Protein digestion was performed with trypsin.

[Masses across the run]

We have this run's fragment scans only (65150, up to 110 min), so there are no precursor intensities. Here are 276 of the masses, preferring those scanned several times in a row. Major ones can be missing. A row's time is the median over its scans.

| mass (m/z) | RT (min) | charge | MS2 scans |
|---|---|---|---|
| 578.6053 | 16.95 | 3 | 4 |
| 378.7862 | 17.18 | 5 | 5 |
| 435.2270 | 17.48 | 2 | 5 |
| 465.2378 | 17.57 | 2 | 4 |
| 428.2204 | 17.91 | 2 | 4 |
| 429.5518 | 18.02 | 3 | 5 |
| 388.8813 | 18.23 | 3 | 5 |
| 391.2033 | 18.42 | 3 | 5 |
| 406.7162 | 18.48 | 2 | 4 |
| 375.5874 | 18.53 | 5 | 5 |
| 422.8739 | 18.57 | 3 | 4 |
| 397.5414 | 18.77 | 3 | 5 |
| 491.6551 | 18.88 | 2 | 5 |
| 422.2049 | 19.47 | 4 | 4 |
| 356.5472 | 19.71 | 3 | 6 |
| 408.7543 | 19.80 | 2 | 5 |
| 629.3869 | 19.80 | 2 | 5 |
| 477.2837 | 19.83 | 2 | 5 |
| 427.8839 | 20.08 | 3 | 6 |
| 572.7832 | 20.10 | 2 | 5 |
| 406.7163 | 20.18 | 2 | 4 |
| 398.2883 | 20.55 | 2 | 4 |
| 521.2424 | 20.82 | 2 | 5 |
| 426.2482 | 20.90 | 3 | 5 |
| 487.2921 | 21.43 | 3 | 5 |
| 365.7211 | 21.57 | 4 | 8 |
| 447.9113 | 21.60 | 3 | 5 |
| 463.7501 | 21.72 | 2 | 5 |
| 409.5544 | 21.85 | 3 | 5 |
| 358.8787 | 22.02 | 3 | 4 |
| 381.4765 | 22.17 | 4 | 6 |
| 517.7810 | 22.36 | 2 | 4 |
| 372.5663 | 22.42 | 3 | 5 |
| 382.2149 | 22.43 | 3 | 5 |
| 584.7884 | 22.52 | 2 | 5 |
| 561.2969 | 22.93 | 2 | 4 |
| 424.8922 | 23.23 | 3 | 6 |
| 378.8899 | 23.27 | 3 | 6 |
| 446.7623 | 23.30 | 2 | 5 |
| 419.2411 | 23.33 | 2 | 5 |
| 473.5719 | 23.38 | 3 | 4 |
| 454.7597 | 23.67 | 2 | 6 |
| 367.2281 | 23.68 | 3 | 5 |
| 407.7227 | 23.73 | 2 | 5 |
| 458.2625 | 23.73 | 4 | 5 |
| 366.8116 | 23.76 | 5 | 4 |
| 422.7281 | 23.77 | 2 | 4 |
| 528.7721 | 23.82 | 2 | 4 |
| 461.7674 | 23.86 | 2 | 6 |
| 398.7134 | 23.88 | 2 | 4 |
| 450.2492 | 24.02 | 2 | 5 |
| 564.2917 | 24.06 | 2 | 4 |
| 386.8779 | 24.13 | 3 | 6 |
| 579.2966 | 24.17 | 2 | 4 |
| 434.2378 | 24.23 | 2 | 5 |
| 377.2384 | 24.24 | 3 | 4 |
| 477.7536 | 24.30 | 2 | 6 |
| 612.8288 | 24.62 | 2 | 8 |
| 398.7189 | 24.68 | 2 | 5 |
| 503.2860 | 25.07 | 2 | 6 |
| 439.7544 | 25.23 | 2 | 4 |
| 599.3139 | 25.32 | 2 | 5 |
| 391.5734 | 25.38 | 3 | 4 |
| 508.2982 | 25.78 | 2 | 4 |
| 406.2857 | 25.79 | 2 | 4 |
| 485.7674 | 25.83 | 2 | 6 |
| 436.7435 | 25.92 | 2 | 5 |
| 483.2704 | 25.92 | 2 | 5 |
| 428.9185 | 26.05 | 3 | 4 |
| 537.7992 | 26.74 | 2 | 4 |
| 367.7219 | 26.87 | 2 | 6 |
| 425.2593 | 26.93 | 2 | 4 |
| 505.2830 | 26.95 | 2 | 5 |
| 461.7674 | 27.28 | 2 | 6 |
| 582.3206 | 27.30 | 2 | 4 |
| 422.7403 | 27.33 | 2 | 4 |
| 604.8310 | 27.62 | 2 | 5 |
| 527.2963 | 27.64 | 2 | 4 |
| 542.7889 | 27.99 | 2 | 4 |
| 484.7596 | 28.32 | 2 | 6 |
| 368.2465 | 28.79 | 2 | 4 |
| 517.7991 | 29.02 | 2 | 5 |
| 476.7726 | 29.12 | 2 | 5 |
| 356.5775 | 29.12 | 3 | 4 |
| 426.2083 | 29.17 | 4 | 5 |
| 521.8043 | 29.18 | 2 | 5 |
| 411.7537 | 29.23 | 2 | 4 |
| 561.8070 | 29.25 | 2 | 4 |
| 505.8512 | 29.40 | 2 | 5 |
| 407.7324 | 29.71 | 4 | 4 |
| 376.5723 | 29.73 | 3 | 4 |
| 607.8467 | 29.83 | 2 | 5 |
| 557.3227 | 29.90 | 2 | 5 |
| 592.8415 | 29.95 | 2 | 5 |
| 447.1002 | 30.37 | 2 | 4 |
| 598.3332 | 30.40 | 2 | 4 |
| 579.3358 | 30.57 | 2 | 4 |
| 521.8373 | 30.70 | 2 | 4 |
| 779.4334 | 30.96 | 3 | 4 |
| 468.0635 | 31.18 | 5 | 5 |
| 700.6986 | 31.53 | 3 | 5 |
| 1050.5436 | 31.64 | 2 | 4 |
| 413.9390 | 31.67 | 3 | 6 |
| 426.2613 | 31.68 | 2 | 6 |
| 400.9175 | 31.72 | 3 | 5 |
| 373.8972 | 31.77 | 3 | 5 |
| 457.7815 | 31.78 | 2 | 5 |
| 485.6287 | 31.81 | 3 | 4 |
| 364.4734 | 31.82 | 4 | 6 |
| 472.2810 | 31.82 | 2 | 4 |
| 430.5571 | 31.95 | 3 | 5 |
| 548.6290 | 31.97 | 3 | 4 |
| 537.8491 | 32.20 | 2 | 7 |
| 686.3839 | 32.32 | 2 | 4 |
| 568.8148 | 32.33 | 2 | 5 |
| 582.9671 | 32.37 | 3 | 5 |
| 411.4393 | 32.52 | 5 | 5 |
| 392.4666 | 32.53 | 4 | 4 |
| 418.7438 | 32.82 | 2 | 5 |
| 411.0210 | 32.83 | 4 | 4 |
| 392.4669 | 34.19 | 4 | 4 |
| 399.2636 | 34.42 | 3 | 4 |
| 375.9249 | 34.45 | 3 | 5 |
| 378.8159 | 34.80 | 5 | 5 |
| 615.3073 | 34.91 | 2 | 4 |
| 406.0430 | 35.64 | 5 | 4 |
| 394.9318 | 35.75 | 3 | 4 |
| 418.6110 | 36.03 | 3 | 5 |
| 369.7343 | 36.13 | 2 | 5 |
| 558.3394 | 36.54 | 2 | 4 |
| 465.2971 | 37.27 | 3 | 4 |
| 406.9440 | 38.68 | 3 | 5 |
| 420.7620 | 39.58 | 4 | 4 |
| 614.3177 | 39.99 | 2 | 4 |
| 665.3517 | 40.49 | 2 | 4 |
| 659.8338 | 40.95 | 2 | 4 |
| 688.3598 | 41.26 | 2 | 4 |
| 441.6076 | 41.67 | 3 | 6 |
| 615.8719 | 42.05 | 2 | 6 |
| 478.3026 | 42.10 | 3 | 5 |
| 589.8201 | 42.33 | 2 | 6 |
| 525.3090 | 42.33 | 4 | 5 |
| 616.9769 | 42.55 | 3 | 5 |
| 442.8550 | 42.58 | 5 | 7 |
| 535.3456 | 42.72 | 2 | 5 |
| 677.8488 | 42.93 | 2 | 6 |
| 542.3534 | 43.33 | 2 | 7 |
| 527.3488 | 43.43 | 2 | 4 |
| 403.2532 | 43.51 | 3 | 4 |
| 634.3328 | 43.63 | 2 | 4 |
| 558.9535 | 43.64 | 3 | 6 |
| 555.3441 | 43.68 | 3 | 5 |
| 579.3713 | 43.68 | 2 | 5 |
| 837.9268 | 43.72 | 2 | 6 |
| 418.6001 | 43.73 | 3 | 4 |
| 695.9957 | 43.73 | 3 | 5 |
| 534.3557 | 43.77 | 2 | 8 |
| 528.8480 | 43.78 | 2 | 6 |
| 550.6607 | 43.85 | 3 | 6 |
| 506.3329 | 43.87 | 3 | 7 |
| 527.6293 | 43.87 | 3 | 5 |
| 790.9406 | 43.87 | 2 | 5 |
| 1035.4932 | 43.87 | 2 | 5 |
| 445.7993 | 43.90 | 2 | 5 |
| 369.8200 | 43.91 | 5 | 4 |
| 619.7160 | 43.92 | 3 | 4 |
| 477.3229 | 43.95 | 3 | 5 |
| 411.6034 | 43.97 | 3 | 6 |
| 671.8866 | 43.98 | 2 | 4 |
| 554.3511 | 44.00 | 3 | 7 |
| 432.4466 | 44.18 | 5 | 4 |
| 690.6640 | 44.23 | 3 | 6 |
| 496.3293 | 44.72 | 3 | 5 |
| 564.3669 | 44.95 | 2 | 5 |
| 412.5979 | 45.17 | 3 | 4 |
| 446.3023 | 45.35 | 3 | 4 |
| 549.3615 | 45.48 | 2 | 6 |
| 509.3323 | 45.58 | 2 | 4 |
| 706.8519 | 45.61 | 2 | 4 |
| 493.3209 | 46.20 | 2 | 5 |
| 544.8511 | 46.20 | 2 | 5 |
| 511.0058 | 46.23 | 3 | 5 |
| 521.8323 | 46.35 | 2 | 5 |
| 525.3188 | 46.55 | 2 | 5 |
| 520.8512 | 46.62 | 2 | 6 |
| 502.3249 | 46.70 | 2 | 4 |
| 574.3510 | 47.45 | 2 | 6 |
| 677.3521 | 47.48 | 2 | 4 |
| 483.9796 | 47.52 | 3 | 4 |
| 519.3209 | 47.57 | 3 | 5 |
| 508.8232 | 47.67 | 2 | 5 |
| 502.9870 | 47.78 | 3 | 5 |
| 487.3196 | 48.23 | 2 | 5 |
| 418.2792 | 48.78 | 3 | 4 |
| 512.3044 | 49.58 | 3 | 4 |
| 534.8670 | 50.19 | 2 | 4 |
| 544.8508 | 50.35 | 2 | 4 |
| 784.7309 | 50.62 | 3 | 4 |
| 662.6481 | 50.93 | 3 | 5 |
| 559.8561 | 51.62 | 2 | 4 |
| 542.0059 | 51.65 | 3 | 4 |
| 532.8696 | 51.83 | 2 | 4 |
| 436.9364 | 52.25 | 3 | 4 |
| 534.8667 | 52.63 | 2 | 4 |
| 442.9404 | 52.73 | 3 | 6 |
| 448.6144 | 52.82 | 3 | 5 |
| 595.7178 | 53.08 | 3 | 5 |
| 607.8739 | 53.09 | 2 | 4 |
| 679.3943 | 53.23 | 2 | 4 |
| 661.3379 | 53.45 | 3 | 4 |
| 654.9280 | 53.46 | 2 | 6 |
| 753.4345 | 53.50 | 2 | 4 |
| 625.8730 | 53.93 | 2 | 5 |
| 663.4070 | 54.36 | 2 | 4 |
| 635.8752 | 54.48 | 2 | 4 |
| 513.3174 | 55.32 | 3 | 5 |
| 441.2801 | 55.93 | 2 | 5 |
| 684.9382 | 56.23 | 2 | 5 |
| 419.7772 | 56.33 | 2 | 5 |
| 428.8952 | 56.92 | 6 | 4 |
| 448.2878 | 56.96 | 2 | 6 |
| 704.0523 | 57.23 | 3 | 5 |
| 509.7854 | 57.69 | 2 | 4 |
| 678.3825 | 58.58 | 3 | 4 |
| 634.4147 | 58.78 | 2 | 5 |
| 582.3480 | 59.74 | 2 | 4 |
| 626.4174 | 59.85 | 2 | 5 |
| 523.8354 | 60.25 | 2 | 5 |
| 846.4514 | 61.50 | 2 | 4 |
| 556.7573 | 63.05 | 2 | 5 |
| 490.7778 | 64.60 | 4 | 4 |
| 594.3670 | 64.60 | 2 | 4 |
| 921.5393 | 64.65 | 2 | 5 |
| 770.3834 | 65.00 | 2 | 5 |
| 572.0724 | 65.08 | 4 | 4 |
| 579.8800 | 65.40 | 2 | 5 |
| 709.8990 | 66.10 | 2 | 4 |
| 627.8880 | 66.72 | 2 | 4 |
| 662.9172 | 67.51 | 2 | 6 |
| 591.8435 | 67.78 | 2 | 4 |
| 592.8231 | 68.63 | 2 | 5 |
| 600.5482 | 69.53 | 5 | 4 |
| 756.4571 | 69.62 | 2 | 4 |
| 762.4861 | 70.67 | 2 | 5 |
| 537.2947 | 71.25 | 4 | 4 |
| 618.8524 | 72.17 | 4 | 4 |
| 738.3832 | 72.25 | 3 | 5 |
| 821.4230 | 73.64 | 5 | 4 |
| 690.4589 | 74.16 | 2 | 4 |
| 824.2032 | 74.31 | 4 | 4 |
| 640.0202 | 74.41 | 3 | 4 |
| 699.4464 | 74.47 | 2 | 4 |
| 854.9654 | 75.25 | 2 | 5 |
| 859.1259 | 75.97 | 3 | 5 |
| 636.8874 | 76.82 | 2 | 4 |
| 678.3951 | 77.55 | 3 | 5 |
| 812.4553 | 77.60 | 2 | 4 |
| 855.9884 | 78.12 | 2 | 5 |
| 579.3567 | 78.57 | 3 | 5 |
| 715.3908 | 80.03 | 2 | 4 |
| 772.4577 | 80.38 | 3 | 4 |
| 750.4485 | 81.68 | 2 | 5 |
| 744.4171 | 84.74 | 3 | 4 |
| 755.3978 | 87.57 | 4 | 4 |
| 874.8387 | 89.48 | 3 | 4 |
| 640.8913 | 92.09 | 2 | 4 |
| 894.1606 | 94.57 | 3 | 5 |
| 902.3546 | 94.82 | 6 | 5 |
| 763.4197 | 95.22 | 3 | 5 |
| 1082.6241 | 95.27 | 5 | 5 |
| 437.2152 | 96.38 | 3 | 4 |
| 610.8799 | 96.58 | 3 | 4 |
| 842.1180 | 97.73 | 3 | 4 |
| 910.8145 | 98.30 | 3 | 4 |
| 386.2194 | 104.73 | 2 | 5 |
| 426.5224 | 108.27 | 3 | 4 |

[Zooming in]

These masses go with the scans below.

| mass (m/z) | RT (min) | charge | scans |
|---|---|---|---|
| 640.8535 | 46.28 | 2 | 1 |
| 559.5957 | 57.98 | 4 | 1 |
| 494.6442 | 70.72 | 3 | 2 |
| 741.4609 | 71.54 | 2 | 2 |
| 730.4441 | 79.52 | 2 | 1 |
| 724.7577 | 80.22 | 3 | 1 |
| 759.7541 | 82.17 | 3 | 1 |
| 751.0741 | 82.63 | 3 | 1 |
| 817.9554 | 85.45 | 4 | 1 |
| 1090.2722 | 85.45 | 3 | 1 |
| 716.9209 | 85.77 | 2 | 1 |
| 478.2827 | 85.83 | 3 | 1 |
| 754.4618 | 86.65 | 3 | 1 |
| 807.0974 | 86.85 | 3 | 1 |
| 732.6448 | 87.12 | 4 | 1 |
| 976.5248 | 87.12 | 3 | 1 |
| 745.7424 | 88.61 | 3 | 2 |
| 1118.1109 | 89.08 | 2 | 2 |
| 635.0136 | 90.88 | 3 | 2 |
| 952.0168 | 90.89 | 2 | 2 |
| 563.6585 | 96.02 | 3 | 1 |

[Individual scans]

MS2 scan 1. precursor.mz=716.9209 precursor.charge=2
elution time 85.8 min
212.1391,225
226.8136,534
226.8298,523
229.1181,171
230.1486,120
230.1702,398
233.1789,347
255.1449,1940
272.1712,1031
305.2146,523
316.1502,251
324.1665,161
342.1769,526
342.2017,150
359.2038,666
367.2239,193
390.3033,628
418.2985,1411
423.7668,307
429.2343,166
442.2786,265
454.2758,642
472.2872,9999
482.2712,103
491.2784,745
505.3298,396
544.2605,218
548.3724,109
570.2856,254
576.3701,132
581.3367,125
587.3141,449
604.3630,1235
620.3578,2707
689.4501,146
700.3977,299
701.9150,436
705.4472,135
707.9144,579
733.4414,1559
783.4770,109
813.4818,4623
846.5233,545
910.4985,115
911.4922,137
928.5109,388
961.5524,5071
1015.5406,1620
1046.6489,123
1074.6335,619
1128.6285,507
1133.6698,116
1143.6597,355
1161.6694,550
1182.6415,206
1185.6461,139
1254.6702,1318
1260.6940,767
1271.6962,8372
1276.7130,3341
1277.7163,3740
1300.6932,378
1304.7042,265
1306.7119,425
Plausible peptides: {"(+304.21)-LSDLLDLSPR": 0.99}
Fragment annotation: 229.1181 [internal DL], 255.1449 [y2-NH3], 272.1712 [y2], 305.2146 [whole tag], 316.1502 [internal SDL], 342.1769 [y3-NH3], 342.2017 [internal DLL], 359.2038 [y3], 390.3033 [a1], 418.2985 [b1], 429.2343 [internal SDLL], 454.2758 [y4-H2O], 472.2872 [y4], 505.3298 [b2], 570.2856 [y5-NH3], 587.3141 [y5], 620.3578 [b3], 700.3977 [y6], 705.4472 [a4], 707.9144 [parent-H2O++], 733.4414 [b4], 813.4818 [y7], 846.5233 [b5], 910.4985 [y8-H2O], 928.5109 [y8], 961.5524 [b6], 1015.5406 [y9], 1074.6335 [b7], 1133.6698 [a8], 1143.6597 [b8-H2O], 1161.6694 [b8]

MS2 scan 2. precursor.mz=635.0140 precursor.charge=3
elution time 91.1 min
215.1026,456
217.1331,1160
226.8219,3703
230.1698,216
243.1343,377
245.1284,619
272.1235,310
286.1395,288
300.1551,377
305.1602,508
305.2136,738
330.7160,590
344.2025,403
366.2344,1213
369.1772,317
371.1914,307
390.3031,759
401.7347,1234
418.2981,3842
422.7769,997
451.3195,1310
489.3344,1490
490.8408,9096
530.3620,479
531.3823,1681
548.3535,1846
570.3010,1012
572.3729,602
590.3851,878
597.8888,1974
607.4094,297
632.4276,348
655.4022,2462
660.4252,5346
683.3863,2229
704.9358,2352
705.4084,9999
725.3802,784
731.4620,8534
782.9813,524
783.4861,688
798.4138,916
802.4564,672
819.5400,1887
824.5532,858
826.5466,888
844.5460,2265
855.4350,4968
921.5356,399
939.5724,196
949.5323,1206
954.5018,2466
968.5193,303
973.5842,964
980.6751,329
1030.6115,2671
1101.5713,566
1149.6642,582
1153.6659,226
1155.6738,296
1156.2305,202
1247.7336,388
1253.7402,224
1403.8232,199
Plausible peptides: {"(+304.21)-IATDPFVGN(+0.98)LTFFR": 0.99}
Fragment annotation: 272.1235 [internal VGN(+0.98)], 286.1395 [internal GN(+0.98)L], 305.1602 [y2-NH3], 305.2136 [whole tag], 390.3031 [a1], 418.2981 [b1], 489.3344 [b2], 570.3010 [y4], 572.3729 [b3-H2O], 590.3851 [b3], 683.3863 [y5], 705.4084 [b4], 798.4138 [y6], 802.4564 [b5], 855.4350 [y7], 921.5356 [a6], 949.5323 [b6], 954.5018 [y8], 1101.5713 [y9]

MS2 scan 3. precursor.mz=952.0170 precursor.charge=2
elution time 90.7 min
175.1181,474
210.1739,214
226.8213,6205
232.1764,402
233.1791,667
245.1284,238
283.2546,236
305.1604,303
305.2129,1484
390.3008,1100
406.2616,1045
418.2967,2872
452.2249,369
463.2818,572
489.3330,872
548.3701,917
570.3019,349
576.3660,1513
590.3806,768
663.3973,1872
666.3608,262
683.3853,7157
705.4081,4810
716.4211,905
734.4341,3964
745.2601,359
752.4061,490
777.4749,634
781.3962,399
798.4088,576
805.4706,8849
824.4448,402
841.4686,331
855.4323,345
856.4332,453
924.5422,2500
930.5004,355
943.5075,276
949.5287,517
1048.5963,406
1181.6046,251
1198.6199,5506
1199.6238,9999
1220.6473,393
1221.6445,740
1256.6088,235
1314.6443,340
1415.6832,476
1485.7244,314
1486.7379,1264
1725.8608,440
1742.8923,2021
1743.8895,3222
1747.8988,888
The same neutral mass as scan 2, at another charge and at about the same time. Recurring here: scan 2's b2, b3, b4, b6, y4, y5, y6 and y7.
Plausible peptides: {"(+304.21)-IATDPFVGN(+0.98)LTFFR": 0.99}
Fragment annotation: 175.1181 [y1], 305.1604 [y2-NH3], 305.2129 [whole tag], 390.3008 [a1], 418.2967 [b1], 452.2249 [y3-NH3], 489.3330 [b2], 570.3019 [y4], 590.3806 [b3], 666.3608 [y5-NH3], 683.3853 [y5], 705.4081 [b4], 798.4088 [y6], 855.4323 [y7], 943.5075 [parent-NH3++], 949.5287 [b6], 1048.5963 [b7], 1181.6046 [y10-NH3], 1198.6199 [y10], 1220.6473 [b9], 1485.7244 [y13]

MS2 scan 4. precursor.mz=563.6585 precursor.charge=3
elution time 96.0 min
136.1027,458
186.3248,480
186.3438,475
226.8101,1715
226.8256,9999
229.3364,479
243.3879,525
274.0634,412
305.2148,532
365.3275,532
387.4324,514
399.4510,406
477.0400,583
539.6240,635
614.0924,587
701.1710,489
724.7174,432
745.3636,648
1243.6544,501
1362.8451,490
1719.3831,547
Plausible peptides: not identified

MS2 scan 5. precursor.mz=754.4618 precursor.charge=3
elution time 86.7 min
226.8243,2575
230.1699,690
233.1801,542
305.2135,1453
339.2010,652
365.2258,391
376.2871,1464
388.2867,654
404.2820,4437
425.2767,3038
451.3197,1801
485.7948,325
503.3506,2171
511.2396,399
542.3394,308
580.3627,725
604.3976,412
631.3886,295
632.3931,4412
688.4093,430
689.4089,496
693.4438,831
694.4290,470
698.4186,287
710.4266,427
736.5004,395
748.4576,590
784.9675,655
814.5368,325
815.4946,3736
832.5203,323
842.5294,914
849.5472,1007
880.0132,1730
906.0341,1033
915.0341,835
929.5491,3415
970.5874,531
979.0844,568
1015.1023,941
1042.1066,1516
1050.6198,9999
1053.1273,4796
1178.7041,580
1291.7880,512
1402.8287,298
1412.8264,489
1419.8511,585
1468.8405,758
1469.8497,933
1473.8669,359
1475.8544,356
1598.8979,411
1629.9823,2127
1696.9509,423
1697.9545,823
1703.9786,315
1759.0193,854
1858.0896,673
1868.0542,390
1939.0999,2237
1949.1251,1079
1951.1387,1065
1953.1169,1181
Plausible peptides: {"(+304.21)-VVEPIQLLTDRLEK(+304.21)": 0.99}
Fragment annotation: 305.2135 [whole tag], 339.2010 [internal PIQ], 376.2871 [a1], 404.2820 [b1], 425.2767 [y4++], 451.3197 [y1], 503.3506 [b2], 580.3627 [y2], 604.3976 [a3], 632.3931 [b3], 693.4438 [y3], 710.4266 [y9++], 748.4576 [parent-H2O+++], 784.9675 [b11++], 814.5368 [a5], 815.4946 [y11++], 832.5203 [y4-NH3], 842.5294 [b5], 849.5472 [y4], 880.0132 [y12++], 906.0341 [b13++], 929.5491 [y13++], 970.5874 [b6], 1178.7041 [y7], 1291.7880 [y8], 1402.8287 [y9-NH3], 1412.8264 [b10], 1419.8511 [y9], 1629.9823 [y11], 1759.0193 [y12], 1858.0896 [y13]

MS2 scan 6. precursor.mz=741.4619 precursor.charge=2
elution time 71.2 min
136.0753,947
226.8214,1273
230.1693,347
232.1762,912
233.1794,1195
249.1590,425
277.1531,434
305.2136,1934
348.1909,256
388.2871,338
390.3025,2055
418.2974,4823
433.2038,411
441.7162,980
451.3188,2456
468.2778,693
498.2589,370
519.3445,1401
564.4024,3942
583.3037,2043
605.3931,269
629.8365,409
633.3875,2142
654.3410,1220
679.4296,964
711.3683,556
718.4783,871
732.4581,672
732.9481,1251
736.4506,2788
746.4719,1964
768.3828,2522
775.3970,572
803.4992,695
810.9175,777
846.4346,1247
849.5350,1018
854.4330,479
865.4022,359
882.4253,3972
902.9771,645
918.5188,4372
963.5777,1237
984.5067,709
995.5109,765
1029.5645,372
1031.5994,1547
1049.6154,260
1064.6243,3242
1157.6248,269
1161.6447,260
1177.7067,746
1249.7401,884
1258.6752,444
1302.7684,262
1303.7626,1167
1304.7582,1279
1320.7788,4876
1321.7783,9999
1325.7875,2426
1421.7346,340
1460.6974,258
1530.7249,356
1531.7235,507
Plausible peptides: {"(+304.21)-ITNLGDLK(+304.21)": 0.99}
Fragment annotation: 305.2136 [whole tag], 390.3025 [a1], 418.2974 [b1], 451.3188 [y1], 519.3445 [b2], 564.4024 [y2], 605.3931 [a3], 633.3875 [b3], 679.4296 [y3], 718.4783 [a4], 732.4581 [parent-H2O++], 732.9481 [parent-NH3++], 736.4506 [y4], 746.4719 [b4], 803.4992 [b5], 849.5350 [y5], 918.5188 [b6], 963.5777 [y6], 1031.5994 [b7], 1064.6243 [y7]

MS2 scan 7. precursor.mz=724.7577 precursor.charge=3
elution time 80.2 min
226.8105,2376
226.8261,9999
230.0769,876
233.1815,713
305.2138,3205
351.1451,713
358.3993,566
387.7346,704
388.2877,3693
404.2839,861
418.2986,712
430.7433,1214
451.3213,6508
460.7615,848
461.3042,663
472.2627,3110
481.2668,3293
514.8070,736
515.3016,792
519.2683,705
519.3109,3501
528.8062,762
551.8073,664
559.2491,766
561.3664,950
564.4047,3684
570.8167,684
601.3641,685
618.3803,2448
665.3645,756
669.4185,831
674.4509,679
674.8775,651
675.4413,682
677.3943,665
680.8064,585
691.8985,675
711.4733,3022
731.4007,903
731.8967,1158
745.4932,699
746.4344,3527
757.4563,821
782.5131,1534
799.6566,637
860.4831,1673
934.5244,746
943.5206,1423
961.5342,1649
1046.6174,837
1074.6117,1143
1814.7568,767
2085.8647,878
Plausible peptides: {"(+304.21)-VDVQNTLTTNAFLK(+304.21)": 0.99}
Fragment annotation: 305.2138 [whole tag], 404.2839 [b1], 451.3213 [y1], 519.3109 [b2], 564.4047 [y2], 618.3803 [b3], 711.4733 [y3], 746.4344 [b4], 782.5131 [y4], 860.4831 [b5], 943.5206 [b6-H2O], 961.5342 [b6], 1046.6174 [a7], 1074.6117 [b7]

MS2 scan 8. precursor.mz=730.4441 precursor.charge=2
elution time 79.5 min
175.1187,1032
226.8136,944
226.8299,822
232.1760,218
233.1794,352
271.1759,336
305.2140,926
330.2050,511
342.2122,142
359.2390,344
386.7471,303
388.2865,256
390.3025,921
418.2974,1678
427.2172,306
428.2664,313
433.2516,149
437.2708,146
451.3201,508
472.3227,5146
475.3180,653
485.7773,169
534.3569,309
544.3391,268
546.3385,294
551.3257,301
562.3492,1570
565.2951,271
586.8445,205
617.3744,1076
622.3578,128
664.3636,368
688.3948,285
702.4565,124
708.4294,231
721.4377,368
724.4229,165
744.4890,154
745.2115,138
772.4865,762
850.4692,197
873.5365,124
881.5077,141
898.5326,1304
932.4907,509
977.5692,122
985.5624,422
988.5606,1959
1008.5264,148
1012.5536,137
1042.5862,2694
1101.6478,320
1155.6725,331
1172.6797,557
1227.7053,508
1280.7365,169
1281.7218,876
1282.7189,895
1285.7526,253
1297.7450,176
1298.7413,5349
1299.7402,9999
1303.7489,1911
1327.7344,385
Plausible peptides: {"(+304.21)-IGSPITDLALR": 0.99}
Fragment annotation: 175.1187 [y1], 271.1759 [y2-NH3], 305.2140 [whole tag], 342.2122 [y3-NH3], 359.2390 [y3], 390.3025 [a1], 418.2974 [b1], 427.2172 [internal PITD], 472.3227 [y4], 475.3180 [b2], 534.3569 [a3], 544.3391 [b3-H2O], 562.3492 [b3], 688.3948 [y6], 721.4377 [parent-H2O++], 744.4890 [a5], 772.4865 [b5], 873.5365 [b6], 881.5077 [y8-NH3], 898.5326 [y8], 985.5624 [y9], 988.5606 [b7], 1042.5862 [y10], 1101.6478 [b8], 1172.6797 [b9]

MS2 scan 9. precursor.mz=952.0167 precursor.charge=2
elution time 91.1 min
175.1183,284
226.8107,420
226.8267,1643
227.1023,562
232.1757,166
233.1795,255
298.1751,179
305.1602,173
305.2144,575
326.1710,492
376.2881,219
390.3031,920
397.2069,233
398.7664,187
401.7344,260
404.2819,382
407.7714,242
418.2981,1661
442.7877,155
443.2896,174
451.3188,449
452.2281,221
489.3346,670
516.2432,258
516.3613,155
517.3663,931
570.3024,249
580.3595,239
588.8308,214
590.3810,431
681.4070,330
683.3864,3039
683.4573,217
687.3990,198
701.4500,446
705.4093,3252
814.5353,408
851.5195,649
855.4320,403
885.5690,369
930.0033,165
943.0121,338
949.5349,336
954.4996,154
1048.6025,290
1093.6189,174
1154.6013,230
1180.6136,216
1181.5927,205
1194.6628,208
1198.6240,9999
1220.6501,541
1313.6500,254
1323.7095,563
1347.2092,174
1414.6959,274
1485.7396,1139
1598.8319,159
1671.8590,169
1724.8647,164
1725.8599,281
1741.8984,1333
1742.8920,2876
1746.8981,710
The same precursor as scan 3 and at about the same time. Recurring here: scan 3's b7, b9, y1, y4, y5, y7, y10 and y13.
Plausible peptides: {"(+304.21)-IATDPFVGN(+0.98)LTFFR": 0.99}
Fragment annotation: 175.1183 [y1], 305.1602 [y2-NH3], 305.2144 [whole tag], 390.3031 [a1], 418.2981 [b1], 452.2281 [y3-NH3], 489.3346 [b2], 516.2432 [internal PFVGN(+0.98)], 570.3024 [y4], 590.3810 [b3], 683.3864 [y5], 687.3990 [b4-H2O], 705.4093 [b4], 855.4320 [y7], 943.0121 [parent-H2O++], 949.5349 [b6], 954.4996 [y8], 1048.6025 [b7], 1180.6136 [y10-H2O], 1181.5927 [y10-NH3], 1198.6240 [y10], 1220.6501 [b9], 1313.6500 [y11], 1414.6959 [y12], 1485.7396 [y13]

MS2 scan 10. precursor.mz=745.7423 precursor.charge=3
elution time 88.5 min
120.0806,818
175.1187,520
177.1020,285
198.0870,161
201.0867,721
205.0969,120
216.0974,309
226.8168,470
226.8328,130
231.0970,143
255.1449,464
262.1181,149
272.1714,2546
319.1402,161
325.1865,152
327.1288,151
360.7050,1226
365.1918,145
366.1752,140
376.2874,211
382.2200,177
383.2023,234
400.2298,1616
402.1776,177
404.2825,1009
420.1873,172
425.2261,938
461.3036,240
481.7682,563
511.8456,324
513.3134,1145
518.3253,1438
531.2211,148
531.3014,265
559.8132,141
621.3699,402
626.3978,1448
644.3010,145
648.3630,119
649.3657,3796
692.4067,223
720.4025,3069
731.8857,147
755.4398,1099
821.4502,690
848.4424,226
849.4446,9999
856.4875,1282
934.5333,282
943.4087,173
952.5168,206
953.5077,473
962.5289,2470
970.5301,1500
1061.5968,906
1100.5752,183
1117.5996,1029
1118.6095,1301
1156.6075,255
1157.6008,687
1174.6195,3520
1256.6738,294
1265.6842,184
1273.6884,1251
Plausible peptides: {"(+304.21)-VGGMAEIVGFNTELLQPR": 0.99}
Fragment annotation: 120.0806 [F immonium], 175.1187 [y1], 177.1020 [internal GF-CO], 198.0870 [internal NT-H2O], 201.0867 [internal AE], 205.0969 [internal GF], 216.0974 [internal NT], 231.0970 [internal TE], 255.1449 [y2-NH3], 262.1181 [internal FN], 272.1714 [y2], 319.1402 [internal GFN], 376.2874 [a1], 382.2200 [y3-H2O], 383.2023 [y3-NH3], 400.2298 [y3], 404.2825 [b1], 420.1873 [internal GFNT], 461.3036 [b2], 513.3134 [y4], 518.3253 [b3], 621.3699 [a4], 626.3978 [y5], 649.3657 [b4], 692.4067 [a5], 720.4025 [b5], 755.4398 [y6], 821.4502 [a6], 849.4446 [b6], 856.4875 [y7], 934.5333 [a7], 952.5168 [y8-H2O], 953.5077 [y8-NH3], 962.5289 [b7], 970.5301 [y8], 1061.5968 [b8], 1100.5752 [y9-NH3], 1117.5996 [y9], 1118.6095 [b9], 1156.6075 [y10-H2O], 1157.6008 [y10-NH3], 1174.6195 [y10], 1265.6842 [b10], 1273.6884 [y11]

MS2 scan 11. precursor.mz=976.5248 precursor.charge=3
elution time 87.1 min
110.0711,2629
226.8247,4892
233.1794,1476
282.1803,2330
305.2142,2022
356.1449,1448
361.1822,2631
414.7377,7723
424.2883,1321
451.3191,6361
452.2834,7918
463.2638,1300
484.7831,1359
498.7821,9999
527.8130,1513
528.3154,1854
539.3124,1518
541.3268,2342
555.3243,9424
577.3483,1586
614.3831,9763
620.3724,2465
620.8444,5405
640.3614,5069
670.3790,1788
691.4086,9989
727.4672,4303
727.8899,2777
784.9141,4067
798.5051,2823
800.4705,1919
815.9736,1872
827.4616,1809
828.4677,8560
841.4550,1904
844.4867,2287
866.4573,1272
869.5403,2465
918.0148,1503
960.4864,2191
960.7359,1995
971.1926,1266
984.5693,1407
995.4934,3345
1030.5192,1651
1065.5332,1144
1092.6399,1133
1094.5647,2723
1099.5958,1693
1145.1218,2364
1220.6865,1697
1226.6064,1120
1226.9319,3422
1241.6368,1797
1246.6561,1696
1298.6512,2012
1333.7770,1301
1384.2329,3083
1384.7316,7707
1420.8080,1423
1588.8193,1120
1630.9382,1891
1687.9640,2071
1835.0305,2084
Plausible peptides: {"(+304.21)-FPAAHPALMVDGGLFDDAAIYK(+304.21)": 0.99}
Fragment annotation: 110.0711 [H immonium], 282.1803 [internal PAL], 305.2142 [whole tag], 414.7377 [b5++], 424.2883 [a1], 451.3191 [y1], 452.2834 [b1], 463.2638 [b6++], 498.7821 [b7++], 555.3243 [b8++], 614.3831 [y2], 620.3724 [b3], 620.8444 [b9++], 670.3790 [b10++], 691.4086 [b4], 727.4672 [y3], 727.8899 [b11++], 784.9141 [b13++], 798.5051 [y4], 800.4705 [a5], 828.4677 [b5], 841.4550 [b14++], 869.5403 [y5], 984.5693 [y6], 1065.5332 [b18++], 1099.5958 [y7], 1246.6561 [y8], 1588.8193 [y12]

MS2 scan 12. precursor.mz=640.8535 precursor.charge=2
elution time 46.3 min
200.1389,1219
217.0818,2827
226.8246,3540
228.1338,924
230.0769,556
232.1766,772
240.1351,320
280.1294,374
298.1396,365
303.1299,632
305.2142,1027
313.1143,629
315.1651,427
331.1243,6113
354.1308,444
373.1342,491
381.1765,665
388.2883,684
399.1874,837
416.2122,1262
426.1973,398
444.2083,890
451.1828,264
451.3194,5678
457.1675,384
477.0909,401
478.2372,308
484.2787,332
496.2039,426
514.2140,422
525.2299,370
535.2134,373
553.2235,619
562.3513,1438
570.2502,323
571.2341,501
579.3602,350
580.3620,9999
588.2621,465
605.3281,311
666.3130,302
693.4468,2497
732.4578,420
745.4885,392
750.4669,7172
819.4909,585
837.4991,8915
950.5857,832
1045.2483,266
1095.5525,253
Plausible peptides: {"TDNLSGIEK(+304.21)": 0.99}
Fragment annotation: 200.1389 [internal NL-CO], 217.0818 [b2], 228.1338 [internal NL], 230.0769 [internal DN], 303.1299 [a3], 305.2142 [whole tag], 313.1143 [b3-H2O], 315.1651 [internal NLS], 331.1243 [b3], 416.2122 [a4], 426.1973 [b4-H2O], 444.2083 [b4], 451.3194 [y1], 514.2140 [b5-NH3], 562.3513 [y2-H2O], 570.2502 [b6-H2O], 571.2341 [b6-NH3], 580.3620 [y2], 588.2621 [b6], 693.4468 [y3], 732.4578 [y4-H2O], 750.4669 [y4], 819.4909 [y5-H2O], 837.4991 [y5], 950.5857 [y6]

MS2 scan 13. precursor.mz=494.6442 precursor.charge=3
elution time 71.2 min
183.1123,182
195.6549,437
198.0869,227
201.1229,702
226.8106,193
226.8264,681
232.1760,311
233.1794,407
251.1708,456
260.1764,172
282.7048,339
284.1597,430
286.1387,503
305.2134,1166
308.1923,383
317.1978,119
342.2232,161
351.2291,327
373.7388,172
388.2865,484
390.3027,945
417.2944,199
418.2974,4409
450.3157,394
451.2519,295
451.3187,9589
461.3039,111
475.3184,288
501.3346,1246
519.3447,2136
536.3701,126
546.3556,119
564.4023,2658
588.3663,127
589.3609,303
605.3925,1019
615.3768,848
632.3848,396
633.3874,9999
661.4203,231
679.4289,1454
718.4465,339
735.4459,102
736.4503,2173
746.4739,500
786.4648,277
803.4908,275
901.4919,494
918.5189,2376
The same neutral mass as scan 6, at another charge and at about the same time. Recurring here: that scan's b3, b4, b5, b6, y1, y2, y3 and y4.
Plausible peptides: {"(+304.21)-ITNLGDLK(+304.21)": 0.99}
Fragment annotation: 282.7048 [y2++], 286.1387 [internal LGD], 305.2134 [whole tag], 390.3027 [a1], 418.2974 [b1], 451.3187 [y1], 501.3346 [b2-H2O], 519.3447 [b2], 564.4023 [y2], 605.3925 [a3], 615.3768 [b3-H2O], 633.3874 [b3], 661.4203 [y3-H2O], 679.4289 [y3], 718.4465 [y4-H2O], 736.4503 [y4], 746.4739 [b4], 786.4648 [b5-NH3], 803.4908 [b5], 901.4919 [b6-NH3], 918.5189 [b6]

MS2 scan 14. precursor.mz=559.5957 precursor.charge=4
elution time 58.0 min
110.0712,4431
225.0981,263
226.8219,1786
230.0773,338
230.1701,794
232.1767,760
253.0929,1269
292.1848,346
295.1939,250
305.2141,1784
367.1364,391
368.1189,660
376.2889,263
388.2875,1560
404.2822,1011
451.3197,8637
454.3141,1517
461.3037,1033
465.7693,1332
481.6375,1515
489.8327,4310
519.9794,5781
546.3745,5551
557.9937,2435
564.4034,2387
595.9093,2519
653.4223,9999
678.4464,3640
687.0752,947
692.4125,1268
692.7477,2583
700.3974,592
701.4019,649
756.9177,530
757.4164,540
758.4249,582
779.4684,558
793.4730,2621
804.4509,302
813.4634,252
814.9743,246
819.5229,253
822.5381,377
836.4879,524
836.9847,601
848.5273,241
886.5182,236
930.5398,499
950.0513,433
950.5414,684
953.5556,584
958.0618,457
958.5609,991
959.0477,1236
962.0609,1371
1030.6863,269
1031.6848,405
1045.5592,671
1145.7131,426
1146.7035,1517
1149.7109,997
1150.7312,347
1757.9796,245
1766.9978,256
Plausible peptides: {"(+304.21)-VK(+304.21)AALVDHDNIK(+304.21)": 0.99}
Fragment annotation: 110.0712 [H immonium], 225.0981 [internal DH-CO], 230.0773 [internal DN], 253.0929 [internal DH], 305.2141 [whole tag], 367.1364 [internal HDN], 368.1189 [internal DHD], 376.2889 [a1], 404.2822 [b1], 451.3197 [y1], 454.3141 [b3++], 465.7693 [y5++], 481.6375 [b8+++], 489.8327 [b4++], 519.9794 [b9+++], 546.3745 [b5++], 557.9937 [b10+++], 564.4034 [y2], 595.9093 [b6++], 653.4223 [b7++], 678.4464 [y3], 700.3974 [y10++], 779.4684 [b9++], 793.4730 [y4], 836.4879 [b10++], 836.9847 [b10++ M+1], 930.5398 [y5], 1045.5592 [y6]

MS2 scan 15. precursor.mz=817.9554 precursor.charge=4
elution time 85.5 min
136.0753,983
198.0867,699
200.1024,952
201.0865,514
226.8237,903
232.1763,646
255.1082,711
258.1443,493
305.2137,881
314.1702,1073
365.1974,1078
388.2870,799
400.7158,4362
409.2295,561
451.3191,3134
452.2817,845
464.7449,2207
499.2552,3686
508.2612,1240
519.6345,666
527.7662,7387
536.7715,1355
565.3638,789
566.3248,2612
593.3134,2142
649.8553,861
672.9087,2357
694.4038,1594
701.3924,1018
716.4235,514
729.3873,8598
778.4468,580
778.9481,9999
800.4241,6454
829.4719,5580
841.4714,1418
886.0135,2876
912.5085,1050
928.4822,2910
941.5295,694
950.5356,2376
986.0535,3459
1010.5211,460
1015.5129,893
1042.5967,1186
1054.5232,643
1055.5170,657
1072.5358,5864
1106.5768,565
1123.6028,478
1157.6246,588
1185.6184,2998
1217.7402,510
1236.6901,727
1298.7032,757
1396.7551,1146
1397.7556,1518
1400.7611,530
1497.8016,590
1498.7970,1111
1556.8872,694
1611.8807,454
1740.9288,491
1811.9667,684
Plausible peptides: {"(+304.21)-FGGYAQSGLLAEITPDK(+304.21)AFQDK(+304.21)": 0.99}
Fragment annotation: 136.0753 [Y immonium], 200.1024 [internal AQ], 201.0865 [internal AE], 258.1443 [internal SGL], 305.2137 [whole tag], 314.1702 [internal LAE], 451.3191 [y1], 452.2817 [b1], 519.6345 [y8+++], 566.3248 [b3], 672.9087 [y6++], 694.4038 [y3], 701.3924 [a4], 716.4235 [internal PDK(+304.21)A], 729.3873 [b4], 778.9481 [y8++], 800.4241 [b5], 829.4719 [y9++], 841.4714 [y4], 886.0135 [y10++], 912.5085 [y5], 928.4822 [b6], 941.5295 [y11-H2O++], 950.5356 [y11++], 986.0535 [y12++], 1015.5129 [b7], 1042.5967 [y13++], 1054.5232 [b8-H2O], 1055.5170 [b8-NH3], 1072.5358 [b8], 1157.6246 [a9], 1185.6184 [b9], 1298.7032 [b10], 1556.8872 [y8]

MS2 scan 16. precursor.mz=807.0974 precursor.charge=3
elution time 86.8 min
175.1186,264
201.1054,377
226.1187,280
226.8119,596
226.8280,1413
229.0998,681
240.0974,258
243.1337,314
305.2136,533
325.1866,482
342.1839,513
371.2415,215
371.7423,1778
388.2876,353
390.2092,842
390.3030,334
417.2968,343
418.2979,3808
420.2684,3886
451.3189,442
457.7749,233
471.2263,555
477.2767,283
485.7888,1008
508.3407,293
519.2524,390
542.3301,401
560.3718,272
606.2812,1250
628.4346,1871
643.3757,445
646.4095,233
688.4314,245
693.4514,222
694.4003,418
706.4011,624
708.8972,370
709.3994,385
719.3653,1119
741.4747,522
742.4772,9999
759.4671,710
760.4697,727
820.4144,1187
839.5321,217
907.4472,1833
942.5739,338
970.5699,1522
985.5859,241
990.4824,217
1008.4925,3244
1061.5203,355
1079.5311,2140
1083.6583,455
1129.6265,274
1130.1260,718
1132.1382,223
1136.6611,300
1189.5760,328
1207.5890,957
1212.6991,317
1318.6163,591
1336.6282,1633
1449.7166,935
Plausible peptides: {"(+304.21)-LPLNPMIEQATSTLSESQR": 0.99}
Fragment annotation: 175.1186 [y1], 201.1054 [internal PM-CO], 229.0998 [internal PM], 243.1337 [internal IE], 305.2136 [whole tag], 325.1866 [internal PLN], 342.1839 [internal PMI], 390.2092 [y3], 390.3030 [a1], 418.2979 [b1], 471.2263 [internal PMIE], 519.2524 [y4], 606.2812 [y5], 628.4346 [b3], 719.3653 [y6], 742.4772 [b4], 820.4144 [y7], 839.5321 [b5], 907.4472 [y8], 942.5739 [a6], 970.5699 [b6], 990.4824 [y9-H2O], 1008.4925 [y9], 1061.5203 [y10-H2O], 1079.5311 [y10], 1083.6583 [b7], 1189.5760 [y11-H2O], 1207.5890 [y11], 1212.6991 [b8], 1318.6163 [y12-H2O], 1336.6282 [y12], 1449.7166 [y13]

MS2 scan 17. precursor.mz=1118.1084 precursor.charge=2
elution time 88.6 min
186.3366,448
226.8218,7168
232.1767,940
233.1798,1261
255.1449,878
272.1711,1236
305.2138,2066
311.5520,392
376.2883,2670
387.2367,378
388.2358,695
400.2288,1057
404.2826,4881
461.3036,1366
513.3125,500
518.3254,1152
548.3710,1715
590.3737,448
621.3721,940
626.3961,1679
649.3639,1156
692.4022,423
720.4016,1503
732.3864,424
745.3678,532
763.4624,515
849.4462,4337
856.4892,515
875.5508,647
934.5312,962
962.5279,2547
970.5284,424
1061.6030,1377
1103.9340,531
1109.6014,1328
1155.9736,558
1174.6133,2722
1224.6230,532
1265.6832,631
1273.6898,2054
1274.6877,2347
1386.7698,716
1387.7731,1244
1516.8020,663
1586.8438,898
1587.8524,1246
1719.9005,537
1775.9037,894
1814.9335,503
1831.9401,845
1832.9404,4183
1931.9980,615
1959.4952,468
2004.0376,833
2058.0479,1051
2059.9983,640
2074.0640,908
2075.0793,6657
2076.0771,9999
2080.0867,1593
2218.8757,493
Same neutral mass as scan 10, at another charge and at about the same time. The peaks in common include that scan's y2, y3, y4, y5, y7, y8, y10 and y11.
Plausible peptides: {"(+304.21)-VGGMAEIVGFNTELLQPR": 0.99}
Fragment annotation: 255.1449 [y2-NH3], 272.1711 [y2], 305.2138 [whole tag], 376.2883 [a1], 400.2288 [y3], 404.2826 [b1], 461.3036 [b2], 513.3125 [y4], 518.3254 [b3], 621.3721 [a4], 626.3961 [y5], 649.3639 [b4], 692.4022 [a5], 720.4016 [b5], 849.4462 [b6], 856.4892 [y7], 934.5312 [a7], 962.5279 [b7], 970.5284 [y8], 1061.6030 [b8], 1109.6014 [parent-NH3++], 1174.6133 [y10], 1265.6832 [b10], 1273.6898 [y11], 1274.6877 [y11 M+1], 1386.7698 [y12], 1586.8438 [y14], 1587.8524 [y14 M+1], 1831.9401 [y17]

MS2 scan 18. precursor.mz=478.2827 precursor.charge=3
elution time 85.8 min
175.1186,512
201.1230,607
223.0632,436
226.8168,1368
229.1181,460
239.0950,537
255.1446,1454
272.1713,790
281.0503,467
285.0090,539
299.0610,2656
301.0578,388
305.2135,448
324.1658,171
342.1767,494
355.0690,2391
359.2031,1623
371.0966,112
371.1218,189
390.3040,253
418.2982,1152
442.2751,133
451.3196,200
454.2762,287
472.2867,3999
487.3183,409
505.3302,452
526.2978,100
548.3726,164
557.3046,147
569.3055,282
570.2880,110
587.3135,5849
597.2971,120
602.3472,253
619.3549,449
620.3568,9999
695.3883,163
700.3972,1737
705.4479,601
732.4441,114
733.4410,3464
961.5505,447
The same neutral mass as scan 1, in a different charge state and at about the same time. The peaks in common include scan 1's b3, b4, b6, y2, y3, y4, y5 and y6.
Plausible peptides: {"(+304.21)-LSDLLDLSPR": 0.99}
Fragment annotation: 175.1186 [y1], 201.1230 [internal LS], 229.1181 [internal DL], 255.1446 [y2-NH3], 272.1713 [y2], 305.2135 [whole tag], 342.1767 [y3-NH3], 359.2031 [y3], 390.3040 [a1], 418.2982 [b1], 454.2762 [y4-H2O], 472.2867 [y4], 487.3183 [b2-H2O], 505.3302 [b2], 569.3055 [y5-H2O], 570.2880 [y5-NH3], 587.3135 [y5], 602.3472 [b3-H2O], 620.3568 [b3], 700.3972 [y6], 705.4479 [a4], 733.4410 [b4], 961.5505 [b6]

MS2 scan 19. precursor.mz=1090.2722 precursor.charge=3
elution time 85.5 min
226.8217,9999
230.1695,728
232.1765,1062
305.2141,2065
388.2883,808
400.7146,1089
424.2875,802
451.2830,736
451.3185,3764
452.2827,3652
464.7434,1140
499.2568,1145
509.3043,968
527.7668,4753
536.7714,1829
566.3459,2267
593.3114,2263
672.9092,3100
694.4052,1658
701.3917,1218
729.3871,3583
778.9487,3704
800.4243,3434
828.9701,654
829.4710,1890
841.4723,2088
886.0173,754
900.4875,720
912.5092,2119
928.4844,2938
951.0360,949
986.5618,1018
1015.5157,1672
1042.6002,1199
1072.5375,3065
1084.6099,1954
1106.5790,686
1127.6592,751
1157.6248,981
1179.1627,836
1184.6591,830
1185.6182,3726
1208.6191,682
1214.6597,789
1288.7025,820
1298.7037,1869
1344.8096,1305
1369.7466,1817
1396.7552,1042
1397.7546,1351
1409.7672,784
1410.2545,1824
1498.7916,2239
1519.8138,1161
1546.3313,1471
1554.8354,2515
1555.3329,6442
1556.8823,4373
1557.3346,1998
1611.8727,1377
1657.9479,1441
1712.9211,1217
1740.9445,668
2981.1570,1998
The same neutral mass as scan 15, in a different charge state and at about the same time. Shared peaks include that scan's y4, y5, y6++, y8, y8++, y9++, y10++ and y13++.
Plausible peptides: {"(+304.21)-FGGYAQSGLLAEITPDK(+304.21)AFQDK(+304.21)": 0.99}
Fragment annotation: 305.2141 [whole tag], 424.2875 [a1], 451.3185 [y1], 452.2827 [b1], 509.3043 [b2], 566.3459 [y2], 672.9092 [y6++], 694.4052 [y3], 701.3917 [a4], 729.3871 [b4], 778.9487 [y8++], 800.4243 [b5], 829.4710 [y9++], 841.4723 [y4], 886.0173 [y10++], 900.4875 [a6], 912.5092 [y5], 928.4844 [b6], 1015.5157 [b7], 1042.6002 [y13++], 1072.5375 [b8], 1084.6099 [parent-NH3+++], 1127.6592 [y15++], 1157.6248 [a9], 1179.1627 [b17++], 1185.6182 [b9], 1214.6597 [b18++], 1298.7037 [b10], 1344.8096 [y6], 1369.7466 [b11], 1498.7916 [b12], 1556.8823 [y8], 1611.8727 [b13], 1657.9479 [y9], 1712.9211 [b14]

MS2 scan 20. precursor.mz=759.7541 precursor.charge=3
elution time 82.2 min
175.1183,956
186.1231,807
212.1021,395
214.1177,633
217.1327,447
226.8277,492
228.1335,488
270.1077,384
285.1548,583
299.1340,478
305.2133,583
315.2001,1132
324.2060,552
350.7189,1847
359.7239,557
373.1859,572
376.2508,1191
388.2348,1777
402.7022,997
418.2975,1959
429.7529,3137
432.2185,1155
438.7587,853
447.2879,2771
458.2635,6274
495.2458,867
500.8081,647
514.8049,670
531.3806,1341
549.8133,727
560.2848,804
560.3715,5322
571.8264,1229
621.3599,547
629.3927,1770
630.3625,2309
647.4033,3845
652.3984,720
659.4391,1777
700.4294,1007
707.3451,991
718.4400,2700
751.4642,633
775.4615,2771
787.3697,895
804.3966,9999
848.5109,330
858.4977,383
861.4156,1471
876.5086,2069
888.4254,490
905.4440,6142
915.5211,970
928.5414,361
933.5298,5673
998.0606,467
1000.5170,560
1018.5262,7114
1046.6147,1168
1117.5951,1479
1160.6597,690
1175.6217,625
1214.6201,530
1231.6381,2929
Plausible peptides: {"(+304.21)-AAISAGTGINVLTPFQGAER": 0.99}
Fragment annotation: 175.1183 [y1], 186.1231 [internal NV-CO], 214.1177 [internal NV], 228.1335 [internal IN], 285.1548 [internal GIN], 305.2133 [whole tag], 373.1859 [internal PFQ], 376.2508 [b1], 402.7022 [y7++], 432.2185 [y4], 447.2879 [b2], 560.3715 [b3], 629.3927 [b4-H2O], 647.4033 [b4], 700.4294 [b5-H2O], 707.3451 [y6], 718.4400 [b5], 775.4615 [b6], 787.3697 [y7-NH3], 804.3966 [y7], 848.5109 [a7], 858.4977 [b7-H2O], 876.5086 [b7], 888.4254 [y8-NH3], 905.4440 [y8], 915.5211 [b8-H2O], 933.5298 [b8], 1000.5170 [y9-H2O], 1018.5262 [y9], 1046.6147 [b9], 1117.5951 [y10], 1160.6597 [b10], 1214.6201 [y11-NH3], 1231.6381 [y11]

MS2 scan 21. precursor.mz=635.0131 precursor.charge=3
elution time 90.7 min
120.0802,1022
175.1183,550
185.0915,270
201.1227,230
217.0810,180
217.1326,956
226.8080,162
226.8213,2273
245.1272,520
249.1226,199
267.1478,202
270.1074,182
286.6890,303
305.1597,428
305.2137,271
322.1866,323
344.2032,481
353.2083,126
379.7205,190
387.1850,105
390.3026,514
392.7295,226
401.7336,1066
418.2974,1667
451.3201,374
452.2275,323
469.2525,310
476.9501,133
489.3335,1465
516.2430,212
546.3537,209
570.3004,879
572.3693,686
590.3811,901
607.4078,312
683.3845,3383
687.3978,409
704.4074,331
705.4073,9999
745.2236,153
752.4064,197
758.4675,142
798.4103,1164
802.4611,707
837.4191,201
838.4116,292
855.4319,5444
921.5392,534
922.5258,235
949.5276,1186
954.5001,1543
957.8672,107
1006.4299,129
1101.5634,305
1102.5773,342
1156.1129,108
The same neutral mass as scan 9, in a different charge state and at about the same time. The peaks in common include scan 9's b3, b4, b6, y1, y4, y5, y7 and y8.
Plausible peptides: {"(+304.21)-IATDPFVGN(+0.98)LTFFR": 0.99}
Fragment annotation: 120.0802 [F immonium], 175.1183 [y1], 217.0810 [internal TD], 217.1326 [internal PF-CO], 245.1272 [internal PF], 249.1226 [internal TF], 305.1597 [y2-NH3], 305.2137 [whole tag], 322.1866 [y2], 387.1850 [internal GN(+0.98)LT], 390.3026 [a1], 418.2974 [b1], 452.2275 [y3-NH3], 469.2525 [y3], 489.3335 [b2], 516.2430 [internal PFVGN(+0.98)], 570.3004 [y4], 572.3693 [b3-H2O], 590.3811 [b3], 683.3845 [y5], 687.3978 [b4-H2O], 705.4073 [b4], 798.4103 [y6], 802.4611 [b5], 837.4191 [y7-H2O], 838.4116 [y7-NH3], 855.4319 [y7], 949.5276 [b6], 954.5001 [y8], 1101.5634 [y9]

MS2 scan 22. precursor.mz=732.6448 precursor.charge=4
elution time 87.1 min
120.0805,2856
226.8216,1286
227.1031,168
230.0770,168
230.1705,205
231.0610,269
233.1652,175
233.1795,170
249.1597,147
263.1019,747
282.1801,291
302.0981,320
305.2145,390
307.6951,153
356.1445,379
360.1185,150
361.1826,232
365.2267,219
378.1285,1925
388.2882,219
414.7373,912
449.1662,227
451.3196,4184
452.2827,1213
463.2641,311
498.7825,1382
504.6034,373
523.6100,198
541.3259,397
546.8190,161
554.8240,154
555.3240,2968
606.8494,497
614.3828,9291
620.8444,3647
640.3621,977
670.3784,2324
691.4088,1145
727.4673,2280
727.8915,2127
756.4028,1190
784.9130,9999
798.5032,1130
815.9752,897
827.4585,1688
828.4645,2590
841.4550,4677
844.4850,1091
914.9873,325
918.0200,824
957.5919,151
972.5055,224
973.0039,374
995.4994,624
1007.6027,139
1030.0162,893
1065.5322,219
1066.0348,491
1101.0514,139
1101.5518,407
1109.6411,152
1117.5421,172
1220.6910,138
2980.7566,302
Same neutral mass as scan 11, in a different charge state and at about the same time. The peaks in common include scan 11's b11++, b13++, b14++, b18++, y1, y2, y3 and y4.
Plausible peptides: {"(+304.21)-FPAAHPALMVDGGLFDDAAIYK(+304.21)": 0.99}
Fragment annotation: 120.0805 [F immonium], 230.0770 [internal DGG], 231.0610 [internal DD], 263.1019 [internal FD], 282.1801 [internal PAL], 302.0981 [internal DDA], 305.2145 [whole tag], 307.6951 [y2++], 378.1285 [internal FDD], 414.7373 [b5++], 449.1662 [internal FDDA], 451.3196 [y1], 452.2827 [b1], 463.2641 [b6++], 498.7825 [b7++], 555.3240 [b8++], 614.3828 [y2], 620.8444 [b9++], 670.3784 [b10++], 691.4088 [b4], 727.4673 [y3], 727.8915 [b11++], 756.4028 [b12++], 784.9130 [b13++], 798.5032 [y4], 828.4645 [b5], 841.4550 [b14++], 914.9873 [b15++], 972.5055 [b16++], 973.0039 [b16++ M+1], 1030.0162 [b17++], 1065.5322 [b18++], 1066.0348 [b18++ M+1], 1101.0514 [b19++], 1109.6411 [b8]

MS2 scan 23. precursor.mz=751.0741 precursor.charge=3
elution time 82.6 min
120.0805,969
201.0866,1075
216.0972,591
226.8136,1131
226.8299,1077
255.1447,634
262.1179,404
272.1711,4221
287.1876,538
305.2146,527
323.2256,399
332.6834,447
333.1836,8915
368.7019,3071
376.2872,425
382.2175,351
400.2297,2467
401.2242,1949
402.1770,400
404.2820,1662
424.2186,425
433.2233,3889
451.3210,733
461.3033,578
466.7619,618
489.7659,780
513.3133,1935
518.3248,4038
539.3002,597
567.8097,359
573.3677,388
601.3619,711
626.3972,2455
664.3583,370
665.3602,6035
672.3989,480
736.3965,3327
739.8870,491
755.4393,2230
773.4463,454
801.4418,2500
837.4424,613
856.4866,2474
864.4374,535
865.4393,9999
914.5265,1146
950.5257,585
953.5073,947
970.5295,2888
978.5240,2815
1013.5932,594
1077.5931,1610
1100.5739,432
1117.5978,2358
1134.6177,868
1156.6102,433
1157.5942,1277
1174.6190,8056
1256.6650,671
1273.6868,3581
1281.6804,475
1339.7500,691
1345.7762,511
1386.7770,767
Relative to scan 10, this peptide measures about 16.00 Da heavier. Shared peaks include scan 10's y4, y5, y6, y7, y8, y9, y10 and y11. Moved by the same mass: scan 10's b4 to 665.3602, b5 to 736.3965, b6 to 865.4393, b7 to 978.5240, b8 to 1077.5931.
Plausible peptides: {"(+304.21)-VGGM(+15.99)AEIVGFNTELLQPR": 0.99}
Fragment annotation: 120.0805 [F immonium], 201.0866 [internal AE], 216.0972 [internal NT], 255.1447 [y2-NH3], 262.1179 [internal FN], 272.1711 [y2], 305.2146 [whole tag], 376.2872 [a1], 382.2175 [y3-H2O], 400.2297 [y3], 404.2820 [b1], 461.3033 [b2], 513.3133 [y4], 518.3248 [b3], 601.3619 [b4-CH4SO], 626.3972 [y5], 665.3602 [b4], 672.3989 [b5-CH4SO], 736.3965 [b5], 755.4393 [y6], 801.4418 [b6-CH4SO], 837.4424 [a6], 856.4866 [y7], 865.4393 [b6], 914.5265 [b7-CH4SO], 950.5257 [a7], 953.5073 [y8-NH3], 970.5295 [y8], 978.5240 [b7], 1013.5932 [b8-CH4SO], 1077.5931 [b8], 1100.5739 [y9-NH3], 1117.5978 [y9], 1134.6177 [b9], 1156.6102 [y10-H2O], 1157.5942 [y10-NH3], 1174.6190 [y10], 1256.6650 [y11-NH3], 1273.6868 [y11], 1281.6804 [b10], 1386.7770 [y12]

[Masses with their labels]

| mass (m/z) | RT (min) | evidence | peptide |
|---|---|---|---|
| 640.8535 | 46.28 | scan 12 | TDNLSGIEK(+304.21) |
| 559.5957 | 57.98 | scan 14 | (+304.21)-VK(+304.21)AALVDHDNIK(+304.21) |
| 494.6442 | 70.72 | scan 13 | (+304.21)-ITNLGDLK(+304.21) |
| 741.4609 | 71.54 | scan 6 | (+304.21)-ITNLGDLK(+304.21) |
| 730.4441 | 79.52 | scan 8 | (+304.21)-IGSPITDLALR |
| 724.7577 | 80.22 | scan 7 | (+304.21)-VDVQNTLTTNAFLK(+304.21) |
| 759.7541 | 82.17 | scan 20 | (+304.21)-AAISAGTGINVLTPFQGAER |
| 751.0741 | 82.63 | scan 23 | (+304.21)-VGGM(+15.99)AEIVGFNTELLQPR |
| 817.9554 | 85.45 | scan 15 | (+304.21)-FGGYAQSGLLAEITPDK(+304.21)AFQDK(+304.21) |
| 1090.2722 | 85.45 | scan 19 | (+304.21)-FGGYAQSGLLAEITPDK(+304.21)AFQDK(+304.21) |
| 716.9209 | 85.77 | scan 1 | (+304.21)-LSDLLDLSPR |
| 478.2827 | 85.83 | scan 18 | (+304.21)-LSDLLDLSPR |
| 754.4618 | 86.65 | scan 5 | (+304.21)-VVEPIQLLTDRLEK(+304.21) |
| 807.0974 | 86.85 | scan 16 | (+304.21)-LPLNPMIEQATSTLSESQR |
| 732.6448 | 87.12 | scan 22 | (+304.21)-FPAAHPALMVDGGLFDDAAIYK(+304.21) |
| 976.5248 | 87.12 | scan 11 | (+304.21)-FPAAHPALMVDGGLFDDAAIYK(+304.21) |
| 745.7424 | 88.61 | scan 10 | (+304.21)-VGGMAEIVGFNTELLQPR |
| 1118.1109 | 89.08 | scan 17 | (+304.21)-VGGMAEIVGFNTELLQPR |
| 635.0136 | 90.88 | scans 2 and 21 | (+304.21)-IATDPFVGN(+0.98)LTFFR |
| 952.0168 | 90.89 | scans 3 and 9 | (+304.21)-IATDPFVGN(+0.98)LTFFR |
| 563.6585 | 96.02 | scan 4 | unlabelled |